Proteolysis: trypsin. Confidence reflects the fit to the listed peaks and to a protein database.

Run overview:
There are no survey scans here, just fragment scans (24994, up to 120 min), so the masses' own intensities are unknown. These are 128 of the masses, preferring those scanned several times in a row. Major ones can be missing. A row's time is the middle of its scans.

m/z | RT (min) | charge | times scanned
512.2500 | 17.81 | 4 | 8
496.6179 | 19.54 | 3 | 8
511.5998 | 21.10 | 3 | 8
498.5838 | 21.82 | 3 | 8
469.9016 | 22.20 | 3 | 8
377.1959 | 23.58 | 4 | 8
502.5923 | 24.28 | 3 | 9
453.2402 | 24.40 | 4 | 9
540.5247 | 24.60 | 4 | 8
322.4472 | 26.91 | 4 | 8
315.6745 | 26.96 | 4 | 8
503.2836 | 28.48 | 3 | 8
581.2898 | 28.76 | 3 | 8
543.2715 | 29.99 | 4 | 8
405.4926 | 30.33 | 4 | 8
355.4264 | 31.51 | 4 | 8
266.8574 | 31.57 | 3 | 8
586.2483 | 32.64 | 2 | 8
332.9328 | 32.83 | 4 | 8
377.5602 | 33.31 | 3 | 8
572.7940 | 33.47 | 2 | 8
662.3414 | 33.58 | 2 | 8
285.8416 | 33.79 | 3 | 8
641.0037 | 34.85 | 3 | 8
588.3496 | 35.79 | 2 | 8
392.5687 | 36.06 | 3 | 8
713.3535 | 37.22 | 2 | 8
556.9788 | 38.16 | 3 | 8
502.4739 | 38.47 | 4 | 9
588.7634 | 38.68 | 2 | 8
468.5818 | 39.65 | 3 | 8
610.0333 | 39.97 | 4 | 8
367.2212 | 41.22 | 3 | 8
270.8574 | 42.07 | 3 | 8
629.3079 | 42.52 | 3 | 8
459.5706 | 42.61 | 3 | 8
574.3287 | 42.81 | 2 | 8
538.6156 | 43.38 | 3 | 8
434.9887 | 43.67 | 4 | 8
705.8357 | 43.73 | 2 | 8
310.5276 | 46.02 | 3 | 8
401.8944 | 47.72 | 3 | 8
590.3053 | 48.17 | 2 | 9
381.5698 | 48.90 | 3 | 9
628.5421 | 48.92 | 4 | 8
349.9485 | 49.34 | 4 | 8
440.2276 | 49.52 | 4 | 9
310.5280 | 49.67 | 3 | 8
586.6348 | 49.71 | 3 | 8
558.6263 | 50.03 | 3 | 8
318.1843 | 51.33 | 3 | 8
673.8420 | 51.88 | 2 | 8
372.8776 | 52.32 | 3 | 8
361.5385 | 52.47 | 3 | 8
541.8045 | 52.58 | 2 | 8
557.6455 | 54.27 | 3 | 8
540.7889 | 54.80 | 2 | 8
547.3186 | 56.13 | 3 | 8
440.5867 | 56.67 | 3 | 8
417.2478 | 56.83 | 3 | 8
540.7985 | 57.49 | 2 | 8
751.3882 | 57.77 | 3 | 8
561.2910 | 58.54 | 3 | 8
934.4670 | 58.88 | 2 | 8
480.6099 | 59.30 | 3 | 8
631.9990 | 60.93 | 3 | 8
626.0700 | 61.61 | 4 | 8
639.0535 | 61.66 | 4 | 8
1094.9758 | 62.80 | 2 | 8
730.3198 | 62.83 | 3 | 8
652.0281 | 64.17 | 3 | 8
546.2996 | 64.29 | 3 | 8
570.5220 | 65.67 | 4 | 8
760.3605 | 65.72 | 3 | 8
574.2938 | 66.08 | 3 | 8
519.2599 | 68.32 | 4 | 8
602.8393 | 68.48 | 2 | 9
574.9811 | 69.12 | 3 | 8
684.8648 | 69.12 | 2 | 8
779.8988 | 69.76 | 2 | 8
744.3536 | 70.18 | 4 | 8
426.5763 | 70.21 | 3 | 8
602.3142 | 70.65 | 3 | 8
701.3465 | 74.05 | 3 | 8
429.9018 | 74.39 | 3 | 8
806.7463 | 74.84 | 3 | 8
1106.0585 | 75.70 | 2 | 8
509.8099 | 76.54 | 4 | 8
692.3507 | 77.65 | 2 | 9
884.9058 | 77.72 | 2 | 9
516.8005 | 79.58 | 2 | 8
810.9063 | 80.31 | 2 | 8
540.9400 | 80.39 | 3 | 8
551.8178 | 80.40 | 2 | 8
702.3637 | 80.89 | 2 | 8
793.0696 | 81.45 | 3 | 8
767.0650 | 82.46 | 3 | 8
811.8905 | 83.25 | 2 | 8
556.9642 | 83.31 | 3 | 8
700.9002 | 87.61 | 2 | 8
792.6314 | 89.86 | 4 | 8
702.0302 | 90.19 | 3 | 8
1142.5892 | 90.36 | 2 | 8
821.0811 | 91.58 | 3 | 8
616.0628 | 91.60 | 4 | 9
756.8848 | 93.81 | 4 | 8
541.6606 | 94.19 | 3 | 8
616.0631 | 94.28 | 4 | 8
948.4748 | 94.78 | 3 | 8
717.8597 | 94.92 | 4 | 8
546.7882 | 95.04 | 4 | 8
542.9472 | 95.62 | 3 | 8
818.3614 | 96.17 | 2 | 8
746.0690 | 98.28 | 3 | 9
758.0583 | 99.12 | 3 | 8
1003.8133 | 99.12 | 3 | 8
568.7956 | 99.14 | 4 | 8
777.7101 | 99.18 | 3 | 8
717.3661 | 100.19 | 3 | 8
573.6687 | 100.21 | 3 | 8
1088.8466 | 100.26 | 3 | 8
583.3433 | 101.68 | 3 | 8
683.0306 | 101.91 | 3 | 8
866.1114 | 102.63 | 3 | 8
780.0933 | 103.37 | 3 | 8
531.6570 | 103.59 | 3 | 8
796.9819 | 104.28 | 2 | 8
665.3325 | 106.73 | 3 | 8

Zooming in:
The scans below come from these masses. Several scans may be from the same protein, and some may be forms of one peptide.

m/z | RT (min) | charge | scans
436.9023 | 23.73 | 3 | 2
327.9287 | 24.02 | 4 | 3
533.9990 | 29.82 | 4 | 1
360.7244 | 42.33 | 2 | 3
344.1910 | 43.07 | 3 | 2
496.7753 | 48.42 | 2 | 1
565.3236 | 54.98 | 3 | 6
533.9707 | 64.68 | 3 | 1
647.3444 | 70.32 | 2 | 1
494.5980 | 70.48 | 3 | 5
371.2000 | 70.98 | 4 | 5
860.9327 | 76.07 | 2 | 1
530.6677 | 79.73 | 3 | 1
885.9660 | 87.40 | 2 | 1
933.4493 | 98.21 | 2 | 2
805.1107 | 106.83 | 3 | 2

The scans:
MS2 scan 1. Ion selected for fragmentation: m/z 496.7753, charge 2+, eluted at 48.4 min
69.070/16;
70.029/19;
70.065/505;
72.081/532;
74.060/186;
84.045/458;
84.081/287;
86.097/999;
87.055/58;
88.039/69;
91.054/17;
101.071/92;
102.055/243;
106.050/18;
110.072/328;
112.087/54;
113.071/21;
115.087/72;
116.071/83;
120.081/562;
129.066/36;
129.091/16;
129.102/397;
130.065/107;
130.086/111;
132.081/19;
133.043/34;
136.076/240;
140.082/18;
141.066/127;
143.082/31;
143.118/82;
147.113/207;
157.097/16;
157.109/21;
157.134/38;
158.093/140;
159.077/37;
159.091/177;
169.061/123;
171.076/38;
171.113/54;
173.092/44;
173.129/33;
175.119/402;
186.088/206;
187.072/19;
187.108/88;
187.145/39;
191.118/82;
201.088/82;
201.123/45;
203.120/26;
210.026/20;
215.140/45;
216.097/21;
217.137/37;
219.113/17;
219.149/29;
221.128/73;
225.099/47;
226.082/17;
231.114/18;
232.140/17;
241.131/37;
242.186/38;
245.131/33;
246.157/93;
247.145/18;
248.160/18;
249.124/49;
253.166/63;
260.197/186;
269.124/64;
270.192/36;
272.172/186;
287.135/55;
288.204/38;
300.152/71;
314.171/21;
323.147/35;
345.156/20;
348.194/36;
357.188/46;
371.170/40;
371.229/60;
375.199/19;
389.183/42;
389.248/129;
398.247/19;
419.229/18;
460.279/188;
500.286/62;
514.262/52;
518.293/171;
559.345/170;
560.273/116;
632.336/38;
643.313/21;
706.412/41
Candidate: ANTFVAELK [probable]
Ion assignments:
m/z 86.097: imm(L/I)
m/z 120.081: imm(F)
m/z 72.081: imm(V)
m/z 84.045: imm(E-H2O)
m/z 129.102: y1-H2O
m/z 84.081: imm(K-NH3)
m/z 102.055: imm(E)
m/z 147.113: y1
m/z 186.088: b2
m/z 460.279: y4
m/z 74.060: imm(T)
m/z 260.197: y2
m/z 559.345: y5
m/z 158.093: a2
m/z 169.061: b2-NH3
m/z 130.086: y1-NH3
m/z 269.124: b3-H2O
m/z 371.229: y3-H2O
m/z 87.055: imm(N)
m/z 287.135: b3
m/z 706.412: y6
m/z 242.186: y2-H2O
m/z 348.194: int(TFV)
m/z 314.171: int(AEL)
m/z 419.229: int(TFVA)

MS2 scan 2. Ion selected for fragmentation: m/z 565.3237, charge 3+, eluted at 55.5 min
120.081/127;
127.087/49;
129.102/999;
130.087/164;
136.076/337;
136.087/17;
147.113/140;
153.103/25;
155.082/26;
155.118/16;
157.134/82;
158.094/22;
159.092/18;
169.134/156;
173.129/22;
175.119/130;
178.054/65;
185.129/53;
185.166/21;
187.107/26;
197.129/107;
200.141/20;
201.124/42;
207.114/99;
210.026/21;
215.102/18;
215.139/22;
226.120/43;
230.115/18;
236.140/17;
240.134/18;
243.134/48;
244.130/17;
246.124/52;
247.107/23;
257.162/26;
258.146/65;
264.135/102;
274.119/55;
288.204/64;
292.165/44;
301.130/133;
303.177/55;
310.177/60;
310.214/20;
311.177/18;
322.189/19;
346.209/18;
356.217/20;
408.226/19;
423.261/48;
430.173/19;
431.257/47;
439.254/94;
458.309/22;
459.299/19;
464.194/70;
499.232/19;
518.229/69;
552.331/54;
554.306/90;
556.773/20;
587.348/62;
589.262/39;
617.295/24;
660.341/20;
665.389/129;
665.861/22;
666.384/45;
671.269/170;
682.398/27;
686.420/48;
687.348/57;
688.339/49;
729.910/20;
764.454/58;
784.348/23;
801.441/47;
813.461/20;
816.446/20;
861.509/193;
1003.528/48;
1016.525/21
Candidate: QYKDVAKPVIELYK [probable]
Ion assignments:
m/z 129.102: y1-H2O
m/z 136.076: imm(Y)
m/z 861.509: y7
m/z 130.087: y1-NH3
m/z 147.113: y1
m/z 665.389: y5
m/z 264.135: a2
m/z 439.254: int(PVIE)
m/z 518.229: b4-NH3
m/z 310.177: y2
m/z 764.454: y6
m/z 687.348: b6-H2O
m/z 274.119: b2-H2O
m/z 688.339: b6-NH3
m/z 423.261: y3
m/z 431.257: y7++
m/z 292.165: y2-H2O
m/z 617.295: b5-NH3
m/z 310.214: int(PVI)
m/z 356.217: int(IEL)
m/z 408.226: b7-H2O++

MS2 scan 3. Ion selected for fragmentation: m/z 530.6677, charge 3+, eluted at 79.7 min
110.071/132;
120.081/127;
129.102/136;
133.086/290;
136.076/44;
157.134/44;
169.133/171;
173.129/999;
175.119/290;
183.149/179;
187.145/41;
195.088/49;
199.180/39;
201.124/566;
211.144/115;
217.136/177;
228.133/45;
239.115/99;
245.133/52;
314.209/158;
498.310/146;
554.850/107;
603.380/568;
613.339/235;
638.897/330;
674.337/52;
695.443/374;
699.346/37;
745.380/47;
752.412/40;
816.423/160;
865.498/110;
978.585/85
Candidate: SLLAPLLLRPQAAAR [confident]
Ion assignments:
m/z 173.129: a2
m/z 603.380: y11++
m/z 201.124: b2
m/z 695.443: y13++
m/z 638.897: y12++
m/z 175.119: y1
m/z 613.339: y6
m/z 183.149: int(PL-CO)
m/z 314.209: b3
m/z 498.310: y9++
m/z 211.144: int(PL)
m/z 865.498: y8-NH3
m/z 554.850: y10++
m/z 978.585: y9-NH3
m/z 752.412: y7-NH3

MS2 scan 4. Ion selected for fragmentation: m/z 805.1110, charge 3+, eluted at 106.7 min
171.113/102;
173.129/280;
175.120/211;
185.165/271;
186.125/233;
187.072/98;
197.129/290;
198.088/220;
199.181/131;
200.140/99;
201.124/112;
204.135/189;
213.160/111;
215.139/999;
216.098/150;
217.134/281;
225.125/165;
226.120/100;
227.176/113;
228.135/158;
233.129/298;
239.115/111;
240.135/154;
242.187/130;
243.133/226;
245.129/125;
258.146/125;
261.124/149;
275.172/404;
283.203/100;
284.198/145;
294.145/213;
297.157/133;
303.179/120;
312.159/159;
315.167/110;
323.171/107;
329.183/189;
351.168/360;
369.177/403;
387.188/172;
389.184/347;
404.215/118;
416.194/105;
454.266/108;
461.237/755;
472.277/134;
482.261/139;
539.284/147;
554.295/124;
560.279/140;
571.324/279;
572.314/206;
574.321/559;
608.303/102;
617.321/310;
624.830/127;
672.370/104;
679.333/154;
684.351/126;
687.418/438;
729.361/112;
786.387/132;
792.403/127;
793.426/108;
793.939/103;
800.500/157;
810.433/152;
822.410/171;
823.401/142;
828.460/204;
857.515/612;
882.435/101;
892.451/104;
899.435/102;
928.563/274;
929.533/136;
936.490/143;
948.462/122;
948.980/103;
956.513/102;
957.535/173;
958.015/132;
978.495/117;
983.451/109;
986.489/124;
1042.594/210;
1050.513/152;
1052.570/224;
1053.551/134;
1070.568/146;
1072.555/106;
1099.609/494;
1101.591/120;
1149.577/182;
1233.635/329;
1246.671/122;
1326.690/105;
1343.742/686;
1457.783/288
Candidate: ELSGLGSALKNPFGNAGLLLGEAGK [confident]
Ion assignments:
m/z 215.139: a2
m/z 461.237: y5
m/z 1343.742: y14
m/z 857.515: y9
m/z 574.321: y6
m/z 1099.609: y12
m/z 275.172: y3
m/z 369.177: b4-H2O
m/z 1457.783: y15
m/z 217.134: int(PF-CO)
m/z 173.129: int(LS-CO)
m/z 928.563: y10
m/z 186.125: y2-H2O
m/z 243.133: b2
m/z 1052.570: b11-H2O
m/z 198.088: int(GSA-H2O)
m/z 1042.594: y11
m/z 828.460: b9
m/z 204.135: y2
m/z 329.183: int(LGSA)
m/z 957.535: y20++
m/z 387.188: b4
m/z 225.125: b2-H2O
m/z 312.159: b3-H2O
m/z 228.135: int(GLG)
m/z 800.500: y8
m/z 810.433: b9-H2O
m/z 216.098: int(GSA)
m/z 539.284: b6-H2O
m/z 1070.568: b11
m/z 284.198: int(GLL)
m/z 482.261: b5-H2O
m/z 1053.551: b11-NH3
m/z 199.181: int(LL-CO)
m/z 242.187: int(LK)
m/z 258.146: y3-NH3
m/z 245.129: int(PF)
m/z 1246.671: y13
m/z 404.215: y4
m/z 227.176: int(LL)
m/z 201.124: int(LS)
m/z 315.167: int(SGLG)
m/z 793.426: y16++
m/z 416.194: int(NPFG)
m/z 1326.690: y14-NH3
m/z 672.370: y14++
m/z 171.113: int(GL)
m/z 187.072: int(GE)

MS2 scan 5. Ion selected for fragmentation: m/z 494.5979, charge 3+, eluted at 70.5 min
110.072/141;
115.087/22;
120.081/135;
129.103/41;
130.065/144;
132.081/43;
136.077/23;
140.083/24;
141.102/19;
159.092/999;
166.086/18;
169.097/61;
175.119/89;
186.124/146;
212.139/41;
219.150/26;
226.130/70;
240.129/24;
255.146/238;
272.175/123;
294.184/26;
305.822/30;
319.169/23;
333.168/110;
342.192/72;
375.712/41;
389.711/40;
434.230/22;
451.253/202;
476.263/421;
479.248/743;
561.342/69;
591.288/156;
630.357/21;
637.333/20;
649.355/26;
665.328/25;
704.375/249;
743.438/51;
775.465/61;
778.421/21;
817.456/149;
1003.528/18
Candidate: RGQHWLLDGFPR [confident]
Ion assignments:
m/z 159.092: imm(W)
m/z 479.248: b4
m/z 476.263: y4
m/z 704.375: y6
m/z 255.146: y2-NH3
m/z 451.253: a4
m/z 591.288: y5
m/z 817.456: y7
m/z 110.072: imm(H)
m/z 120.081: imm(F)
m/z 272.175: y2
m/z 333.168: b5++
m/z 175.119: y1
m/z 342.192: b3
m/z 389.711: b6++
m/z 665.328: b5
m/z 240.129: b4++
m/z 778.421: b6
m/z 637.333: a5
m/z 1003.528: y8

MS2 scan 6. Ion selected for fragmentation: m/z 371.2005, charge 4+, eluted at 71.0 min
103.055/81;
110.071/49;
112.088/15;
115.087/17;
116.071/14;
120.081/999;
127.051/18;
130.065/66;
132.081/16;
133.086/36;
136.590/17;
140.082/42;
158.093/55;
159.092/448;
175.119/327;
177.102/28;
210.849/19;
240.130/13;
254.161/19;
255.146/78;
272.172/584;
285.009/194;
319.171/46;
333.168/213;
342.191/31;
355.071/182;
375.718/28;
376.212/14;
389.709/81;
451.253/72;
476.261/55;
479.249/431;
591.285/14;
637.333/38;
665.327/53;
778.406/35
The same neutral mass as scan 5, at another charge. Recurring here: scan 5's b5, b5++, b6, b6++, y1, y2, y4 and y5.
Candidate: RGQHWLLDGFPR [confident]
Ion assignments:
m/z 120.081: imm(F)
m/z 272.172: y2
m/z 159.092: imm(W)
m/z 479.249: b4
m/z 175.119: y1
m/z 333.168: b5++
m/z 389.709: b6++
m/z 255.146: y2-NH3
m/z 451.253: a4
m/z 158.093: y1-NH3
m/z 476.261: y4
m/z 665.327: b5
m/z 110.071: imm(H)
m/z 637.333: a5
m/z 778.406: b6
m/z 342.191: b3
m/z 254.161: y2-H2O
m/z 136.590: y2++
m/z 112.088: imm(R-NH3)
m/z 591.285: y5
m/z 240.130: b4++

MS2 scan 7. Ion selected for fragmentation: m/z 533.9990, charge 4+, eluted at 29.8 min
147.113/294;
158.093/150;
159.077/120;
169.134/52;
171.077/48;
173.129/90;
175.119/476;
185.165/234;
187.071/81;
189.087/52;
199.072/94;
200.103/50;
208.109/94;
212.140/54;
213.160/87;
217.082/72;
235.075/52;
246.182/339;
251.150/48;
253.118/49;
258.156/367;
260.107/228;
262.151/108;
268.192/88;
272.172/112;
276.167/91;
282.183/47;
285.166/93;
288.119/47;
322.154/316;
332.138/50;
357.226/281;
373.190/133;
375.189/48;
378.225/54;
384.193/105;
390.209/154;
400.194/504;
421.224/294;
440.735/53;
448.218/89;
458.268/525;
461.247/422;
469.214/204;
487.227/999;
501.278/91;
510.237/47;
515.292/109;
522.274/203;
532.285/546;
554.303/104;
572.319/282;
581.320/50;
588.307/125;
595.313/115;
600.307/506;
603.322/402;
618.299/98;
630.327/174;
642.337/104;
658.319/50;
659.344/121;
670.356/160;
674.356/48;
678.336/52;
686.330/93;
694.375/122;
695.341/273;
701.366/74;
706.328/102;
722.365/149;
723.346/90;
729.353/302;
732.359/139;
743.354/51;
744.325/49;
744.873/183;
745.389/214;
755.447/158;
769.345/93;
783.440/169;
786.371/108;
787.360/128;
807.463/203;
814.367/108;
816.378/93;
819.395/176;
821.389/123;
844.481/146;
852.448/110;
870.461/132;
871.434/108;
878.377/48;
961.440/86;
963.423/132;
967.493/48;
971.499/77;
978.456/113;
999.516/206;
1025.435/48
Candidate: RQDSLESM(ox)KFGDSNTVM(ox)R [confident]
Ion assignments:
m/z 487.227: b4
m/z 600.307: b5
m/z 400.194: b3
m/z 175.119: y1
m/z 258.156: y2-CH4SO
m/z 322.154: y2
m/z 729.353: b6
m/z 421.224: y3
m/z 572.319: a5
m/z 357.226: y3-CH4SO
m/z 469.214: b4-H2O
m/z 522.274: y4
m/z 158.093: y1-NH3
m/z 963.423: b8
m/z 659.344: y6-CH4SO
m/z 706.328: y6-NH3
m/z 618.299: y5-H2O
m/z 285.166: b2
m/z 816.378: b7
m/z 723.346: y6
m/z 448.218: int(KFGD)
m/z 878.377: y8-NH3
m/z 1025.435: y9-NH3
m/z 510.237: int(SM(ox)KF)

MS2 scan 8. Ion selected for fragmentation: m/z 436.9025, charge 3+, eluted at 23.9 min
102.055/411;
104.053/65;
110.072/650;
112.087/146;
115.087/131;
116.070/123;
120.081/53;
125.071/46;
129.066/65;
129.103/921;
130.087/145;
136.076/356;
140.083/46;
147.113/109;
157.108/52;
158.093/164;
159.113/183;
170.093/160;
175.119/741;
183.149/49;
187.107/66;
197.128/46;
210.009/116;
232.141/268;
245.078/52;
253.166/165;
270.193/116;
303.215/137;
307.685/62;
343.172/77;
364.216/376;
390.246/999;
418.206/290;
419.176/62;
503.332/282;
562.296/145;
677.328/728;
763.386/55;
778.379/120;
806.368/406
Candidate: IRYEDEISKR [confident]
Ion assignments:
m/z 390.246: y3
m/z 175.119: y1
m/z 677.328: b5
m/z 102.055: imm(E)
m/z 806.368: b6
m/z 136.076: imm(Y)
m/z 503.332: y4
m/z 253.166: b2-NH3
m/z 158.093: y1-NH3
m/z 112.087: imm(R-NH3)
m/z 562.296: b4
m/z 303.215: y2
m/z 778.379: a6
m/z 270.193: b2
m/z 307.685: y5-H2O++
m/z 245.078: int(ED)
m/z 157.108: y1-H2O

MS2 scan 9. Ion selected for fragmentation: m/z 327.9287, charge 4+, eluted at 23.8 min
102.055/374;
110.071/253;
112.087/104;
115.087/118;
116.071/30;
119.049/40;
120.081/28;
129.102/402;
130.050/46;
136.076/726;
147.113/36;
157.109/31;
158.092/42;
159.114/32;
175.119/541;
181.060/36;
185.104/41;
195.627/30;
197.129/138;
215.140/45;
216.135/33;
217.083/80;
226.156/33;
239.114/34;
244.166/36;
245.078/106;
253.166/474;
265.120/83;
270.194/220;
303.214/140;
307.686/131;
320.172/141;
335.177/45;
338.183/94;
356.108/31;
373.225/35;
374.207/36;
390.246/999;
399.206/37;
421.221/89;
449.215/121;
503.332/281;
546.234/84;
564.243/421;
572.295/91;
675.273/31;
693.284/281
Same neutral mass as scan 8, at another charge and at about the same time. Recurring here: that scan's b2, y1, y2, y3 and y4.
Candidate: IRYEDEISKR [confident]
Ion assignments:
m/z 390.246: y3
m/z 136.076: imm(Y)
m/z 175.119: y1
m/z 253.166: b2-NH3
m/z 564.243: int(RYED)
m/z 102.055: imm(E)
m/z 503.332: y4
m/z 270.194: b2
m/z 320.172: int(RY)
m/z 303.214: y2
m/z 307.686: y5-H2O++
m/z 449.215: int(RYE)
m/z 245.078: int(ED)
m/z 112.087: imm(R-NH3)
m/z 217.083: int(ED-CO)
m/z 158.092: y1-NH3
m/z 399.206: y9+++
m/z 374.207: y6++
m/z 373.225: y3-NH3
m/z 216.135: int(SK)
m/z 157.109: y1-H2O
m/z 195.627: y3++

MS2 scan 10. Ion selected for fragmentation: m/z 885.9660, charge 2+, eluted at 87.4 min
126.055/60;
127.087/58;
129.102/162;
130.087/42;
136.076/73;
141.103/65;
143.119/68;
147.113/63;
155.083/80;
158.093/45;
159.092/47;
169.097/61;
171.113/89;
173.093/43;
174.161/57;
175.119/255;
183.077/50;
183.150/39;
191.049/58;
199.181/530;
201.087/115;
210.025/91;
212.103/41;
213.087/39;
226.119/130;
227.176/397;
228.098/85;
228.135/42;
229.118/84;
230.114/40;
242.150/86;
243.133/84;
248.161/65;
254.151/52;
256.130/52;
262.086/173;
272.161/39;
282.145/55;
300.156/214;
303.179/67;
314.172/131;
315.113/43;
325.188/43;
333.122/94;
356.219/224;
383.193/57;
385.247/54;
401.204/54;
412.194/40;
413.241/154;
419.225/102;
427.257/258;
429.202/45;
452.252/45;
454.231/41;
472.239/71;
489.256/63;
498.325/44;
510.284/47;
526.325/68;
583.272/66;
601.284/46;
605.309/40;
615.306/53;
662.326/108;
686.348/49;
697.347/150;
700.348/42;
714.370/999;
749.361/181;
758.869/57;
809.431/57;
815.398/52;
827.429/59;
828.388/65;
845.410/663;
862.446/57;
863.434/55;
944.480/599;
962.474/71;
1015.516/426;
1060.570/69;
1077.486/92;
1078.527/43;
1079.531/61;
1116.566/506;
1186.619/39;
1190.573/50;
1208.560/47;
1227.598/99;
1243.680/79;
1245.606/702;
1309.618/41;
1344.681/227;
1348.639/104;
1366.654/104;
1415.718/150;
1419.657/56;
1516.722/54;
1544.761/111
Candidate: LIEAVETAVMPQWQR [confident]
Ion assignments:
m/z 714.370: y5
m/z 1245.606: y10
m/z 845.410: y6
m/z 944.480: y7
m/z 199.181: a2
m/z 1116.566: y9
m/z 1015.516: y8
m/z 227.176: b2
m/z 427.257: b4
m/z 175.119: y1
m/z 1344.681: y11
m/z 356.219: b3
m/z 300.156: int(EAV)
m/z 413.241: int(IEAV)
m/z 697.347: y5-NH3
m/z 1415.718: y12
m/z 314.172: int(IEA)
m/z 226.119: int(PQ)
m/z 201.087: int(EA)
m/z 1544.761: y13
m/z 1227.598: y10-H2O
m/z 171.113: int(AV)
m/z 229.118: int(VE)
m/z 243.133: int(IE)
m/z 155.083: int(TA-H2O)
m/z 526.325: b5
m/z 143.119: int(AV-CO)
m/z 303.179: y2
m/z 828.388: y6-NH3
m/z 489.256: y3
m/z 282.145: int(EAV-H2O)
m/z 401.204: int(AVET)
m/z 254.151: int(TAV-H2O)
m/z 183.077: int(EA-H2O)
m/z 159.092: imm(W)
m/z 158.093: y1-NH3
m/z 429.202: int(EAVE)
m/z 173.093: int(TA)
m/z 272.161: int(TAV)

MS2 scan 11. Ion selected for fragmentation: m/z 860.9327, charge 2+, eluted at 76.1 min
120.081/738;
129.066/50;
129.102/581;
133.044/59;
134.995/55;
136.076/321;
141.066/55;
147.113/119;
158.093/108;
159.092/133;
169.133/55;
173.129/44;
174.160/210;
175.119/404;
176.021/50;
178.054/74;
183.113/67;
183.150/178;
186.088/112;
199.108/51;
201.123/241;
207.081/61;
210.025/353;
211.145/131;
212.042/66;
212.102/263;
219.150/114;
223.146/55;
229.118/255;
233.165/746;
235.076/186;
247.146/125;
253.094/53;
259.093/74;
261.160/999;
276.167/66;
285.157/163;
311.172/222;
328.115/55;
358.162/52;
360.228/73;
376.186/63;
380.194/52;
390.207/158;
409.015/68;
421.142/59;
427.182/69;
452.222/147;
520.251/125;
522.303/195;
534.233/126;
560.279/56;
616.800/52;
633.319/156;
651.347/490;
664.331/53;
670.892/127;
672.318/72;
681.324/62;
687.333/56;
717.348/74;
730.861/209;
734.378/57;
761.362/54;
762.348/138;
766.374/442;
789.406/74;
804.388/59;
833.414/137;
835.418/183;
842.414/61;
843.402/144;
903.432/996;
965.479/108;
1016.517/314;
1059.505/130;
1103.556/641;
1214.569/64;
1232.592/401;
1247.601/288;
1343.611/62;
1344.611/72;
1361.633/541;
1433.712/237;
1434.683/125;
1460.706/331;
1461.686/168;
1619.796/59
Candidate: LFVEESIHDEFVTR [confident]
Ion assignments:
m/z 261.160: b2
m/z 903.432: y7
m/z 233.165: a2
m/z 120.081: imm(F)
m/z 1103.556: y9
m/z 1361.633: y11
m/z 651.347: y5
m/z 766.374: y6
m/z 175.119: y1
m/z 1232.592: y10
m/z 1460.706: y12
m/z 1016.517: y8
m/z 229.118: int(VE)
m/z 201.123: int(SI)
m/z 730.861: y12++
m/z 522.303: y4
m/z 452.222: y7++
m/z 247.146: int(FV)
m/z 219.150: int(FV-CO)
m/z 158.093: y1-NH3
m/z 259.093: int(EE)
m/z 360.228: b3
m/z 672.318: y11-H2O++
m/z 1344.611: y11-NH3
m/z 183.113: int(SI-H2O)
m/z 276.167: y2
m/z 1214.569: y10-H2O
m/z 376.186: int(FVE)
m/z 681.324: y11++
m/z 804.388: y13++
m/z 687.333: b6-H2O
m/z 253.094: int(HD)
m/z 616.800: y10++
m/z 358.162: int(VEE)
m/z 173.129: int(SI-CO)

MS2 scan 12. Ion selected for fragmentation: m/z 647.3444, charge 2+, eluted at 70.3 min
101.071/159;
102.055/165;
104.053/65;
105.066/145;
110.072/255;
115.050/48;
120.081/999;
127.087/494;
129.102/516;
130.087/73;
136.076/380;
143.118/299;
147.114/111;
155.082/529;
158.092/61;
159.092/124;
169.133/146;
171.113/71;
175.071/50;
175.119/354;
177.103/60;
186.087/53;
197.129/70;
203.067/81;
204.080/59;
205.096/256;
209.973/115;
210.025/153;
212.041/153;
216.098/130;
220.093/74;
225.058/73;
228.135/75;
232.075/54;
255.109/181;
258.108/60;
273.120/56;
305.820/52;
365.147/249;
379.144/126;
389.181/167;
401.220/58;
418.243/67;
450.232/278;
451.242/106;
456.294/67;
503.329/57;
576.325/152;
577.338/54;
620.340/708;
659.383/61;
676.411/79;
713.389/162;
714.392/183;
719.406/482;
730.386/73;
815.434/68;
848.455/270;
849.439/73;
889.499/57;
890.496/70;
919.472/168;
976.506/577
Candidate: FGLGAEVGISTSR [confident]
Ion assignments:
m/z 120.081: imm(F)
m/z 620.340: y6
m/z 976.506: y10
m/z 719.406: y7
m/z 175.119: y1
m/z 450.232: y4
m/z 848.455: y8
m/z 205.096: b2
m/z 919.472: y9
m/z 102.055: imm(E)
m/z 451.242: y9-H2O++
m/z 228.135: int(GLG)
m/z 158.092: y1-NH3
m/z 258.108: int(GAE)
m/z 177.103: a2

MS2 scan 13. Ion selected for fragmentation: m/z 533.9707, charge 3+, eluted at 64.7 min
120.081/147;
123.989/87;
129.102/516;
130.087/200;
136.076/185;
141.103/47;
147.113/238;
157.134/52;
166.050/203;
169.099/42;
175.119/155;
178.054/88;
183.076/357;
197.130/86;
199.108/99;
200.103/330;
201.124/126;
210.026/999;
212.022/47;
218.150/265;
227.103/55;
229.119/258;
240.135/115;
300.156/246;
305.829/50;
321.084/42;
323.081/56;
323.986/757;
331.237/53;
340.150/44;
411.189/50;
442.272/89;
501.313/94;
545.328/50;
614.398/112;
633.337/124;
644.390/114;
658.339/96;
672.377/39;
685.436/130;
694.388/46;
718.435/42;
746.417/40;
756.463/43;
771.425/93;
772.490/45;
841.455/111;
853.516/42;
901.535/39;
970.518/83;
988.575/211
Candidate: AQLDAISEKVDVIAK [confident]
Ion assignments:
m/z 129.102: y1-H2O
m/z 183.076: b2-NH3
m/z 200.103: b2
m/z 218.150: y2
m/z 300.156: int(LDA)
m/z 147.113: y1
m/z 988.575: y9
m/z 130.087: y1-NH3
m/z 201.124: y2-NH3
m/z 644.390: y6
m/z 442.272: y8-H2O++
m/z 331.237: y3
m/z 411.189: b4-NH3
m/z 545.328: y5
m/z 772.490: y7
m/z 901.535: y8

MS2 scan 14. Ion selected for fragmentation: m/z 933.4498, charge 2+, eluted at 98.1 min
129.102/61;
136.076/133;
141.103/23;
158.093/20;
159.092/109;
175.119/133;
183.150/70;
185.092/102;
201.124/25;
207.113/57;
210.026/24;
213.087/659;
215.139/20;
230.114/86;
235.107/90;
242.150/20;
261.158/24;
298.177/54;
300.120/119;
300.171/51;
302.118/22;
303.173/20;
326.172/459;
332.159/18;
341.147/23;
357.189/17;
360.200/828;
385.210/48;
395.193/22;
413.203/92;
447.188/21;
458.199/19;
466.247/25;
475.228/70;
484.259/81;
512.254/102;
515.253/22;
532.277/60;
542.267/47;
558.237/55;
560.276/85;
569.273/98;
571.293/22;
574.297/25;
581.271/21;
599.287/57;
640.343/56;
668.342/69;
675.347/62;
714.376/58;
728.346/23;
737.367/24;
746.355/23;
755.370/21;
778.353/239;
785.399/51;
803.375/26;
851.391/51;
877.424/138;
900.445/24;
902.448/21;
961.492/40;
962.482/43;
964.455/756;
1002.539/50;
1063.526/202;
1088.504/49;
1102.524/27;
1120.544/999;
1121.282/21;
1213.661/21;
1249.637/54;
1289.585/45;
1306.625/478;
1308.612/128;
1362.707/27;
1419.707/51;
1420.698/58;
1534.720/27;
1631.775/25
Candidate: FSPDLWGVSVCTVDGQR [confident]
Ion assignments:
m/z 1120.544: y11
m/z 360.200: y3
m/z 964.455: y9
m/z 213.087: int(PD)
m/z 1306.625: y12
m/z 326.172: int(PDL)
m/z 778.353: y7
m/z 1063.526: y10
m/z 877.424: y8
m/z 175.119: y1
m/z 300.120: int(SPD)
m/z 159.092: imm(W)
m/z 512.254: int(PDLW)
m/z 185.092: int(SP)
m/z 569.273: int(PDLWG)
m/z 413.203: int(SPDL)
m/z 235.107: b2
m/z 560.276: b5
m/z 475.228: y4
m/z 668.342: int(PDLWGV)
m/z 675.347: y6
m/z 532.277: a5
m/z 207.113: a2
m/z 300.171: int(LW)
m/z 1419.707: y13
m/z 851.391: y16-NH3++
m/z 542.267: b5-H2O
m/z 1289.585: y12-NH3
m/z 1534.720: y14
m/z 1102.524: y11-H2O
m/z 803.375: b7
m/z 1631.775: y15
m/z 574.297: y5
m/z 201.124: int(TV)
m/z 746.355: b6
m/z 728.346: b6-H2O
m/z 447.188: b4
m/z 902.448: b8
m/z 158.093: y1-NH3
m/z 458.199: y4-NH3
m/z 332.159: b3

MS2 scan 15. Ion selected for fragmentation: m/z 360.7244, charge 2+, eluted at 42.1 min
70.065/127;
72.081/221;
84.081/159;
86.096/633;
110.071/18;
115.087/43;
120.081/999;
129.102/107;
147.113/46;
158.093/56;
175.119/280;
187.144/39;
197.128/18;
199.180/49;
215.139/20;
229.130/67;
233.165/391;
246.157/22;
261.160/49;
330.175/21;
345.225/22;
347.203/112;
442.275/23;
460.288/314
Candidate: KAVAFGK [probable]
Ion assignments:
m/z 120.081: imm(F)
m/z 72.081: imm(V)
m/z 84.081: imm(K-NH3)
m/z 129.102: y1-H2O
m/z 261.160: y5++
m/z 147.113: y1

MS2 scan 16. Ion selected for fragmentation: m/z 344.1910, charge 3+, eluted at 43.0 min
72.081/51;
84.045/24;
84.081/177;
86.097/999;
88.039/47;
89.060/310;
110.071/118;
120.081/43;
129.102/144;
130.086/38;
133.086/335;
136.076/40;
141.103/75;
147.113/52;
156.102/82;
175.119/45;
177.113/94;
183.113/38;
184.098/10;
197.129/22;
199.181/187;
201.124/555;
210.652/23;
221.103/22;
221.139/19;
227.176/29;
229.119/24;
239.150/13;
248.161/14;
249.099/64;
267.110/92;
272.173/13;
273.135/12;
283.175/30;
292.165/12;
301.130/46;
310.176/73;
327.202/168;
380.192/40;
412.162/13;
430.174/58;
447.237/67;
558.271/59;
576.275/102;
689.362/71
Candidate: DILIEHYK [confident]
Ion assignments:
m/z 86.097: imm(L/I)
m/z 201.124: a2
m/z 199.181: int(IL-CO)
m/z 84.081: imm(K-NH3)
m/z 129.102: y1-H2O
m/z 110.071: imm(H)
m/z 576.275: y4
m/z 267.110: int(EH)
m/z 310.176: y2
m/z 689.362: y5
m/z 447.237: y3
m/z 249.099: int(EH-H2O)
m/z 558.271: y4-H2O
m/z 430.174: int(EHY)
m/z 147.113: y1
m/z 88.039: a1
m/z 301.130: int(HY)
m/z 136.076: imm(Y)
m/z 380.192: int(IEH)
m/z 130.086: y1-NH3
m/z 227.176: int(IL)
m/z 84.045: imm(E-H2O)
m/z 229.119: b2
m/z 412.162: int(EHY-H2O)
m/z 292.165: y2-H2O
m/z 273.135: int(HY-CO)

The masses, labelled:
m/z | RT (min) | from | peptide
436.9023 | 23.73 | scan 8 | IRYEDEISKR
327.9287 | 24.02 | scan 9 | IRYEDEISKR
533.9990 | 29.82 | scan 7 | RQDSLESM(ox)KFGDSNTVM(ox)R
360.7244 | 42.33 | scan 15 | KAVAFGK
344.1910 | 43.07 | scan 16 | DILIEHYK
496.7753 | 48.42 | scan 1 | ANTFVAELK
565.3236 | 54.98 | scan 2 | QYKDVAKPVIELYK
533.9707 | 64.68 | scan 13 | AQLDAISEKVDVIAK
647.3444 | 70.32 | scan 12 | FGLGAEVGISTSR
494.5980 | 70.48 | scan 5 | RGQHWLLDGFPR
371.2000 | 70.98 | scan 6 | RGQHWLLDGFPR
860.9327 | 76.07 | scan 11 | LFVEESIHDEFVTR
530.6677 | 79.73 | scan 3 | SLLAPLLLRPQAAAR
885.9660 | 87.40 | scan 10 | LIEAVETAVMPQWQR
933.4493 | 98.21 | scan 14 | FSPDLWGVSVCTVDGQR
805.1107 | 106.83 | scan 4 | ELSGLGSALKNPFGNAGLLLGEAGK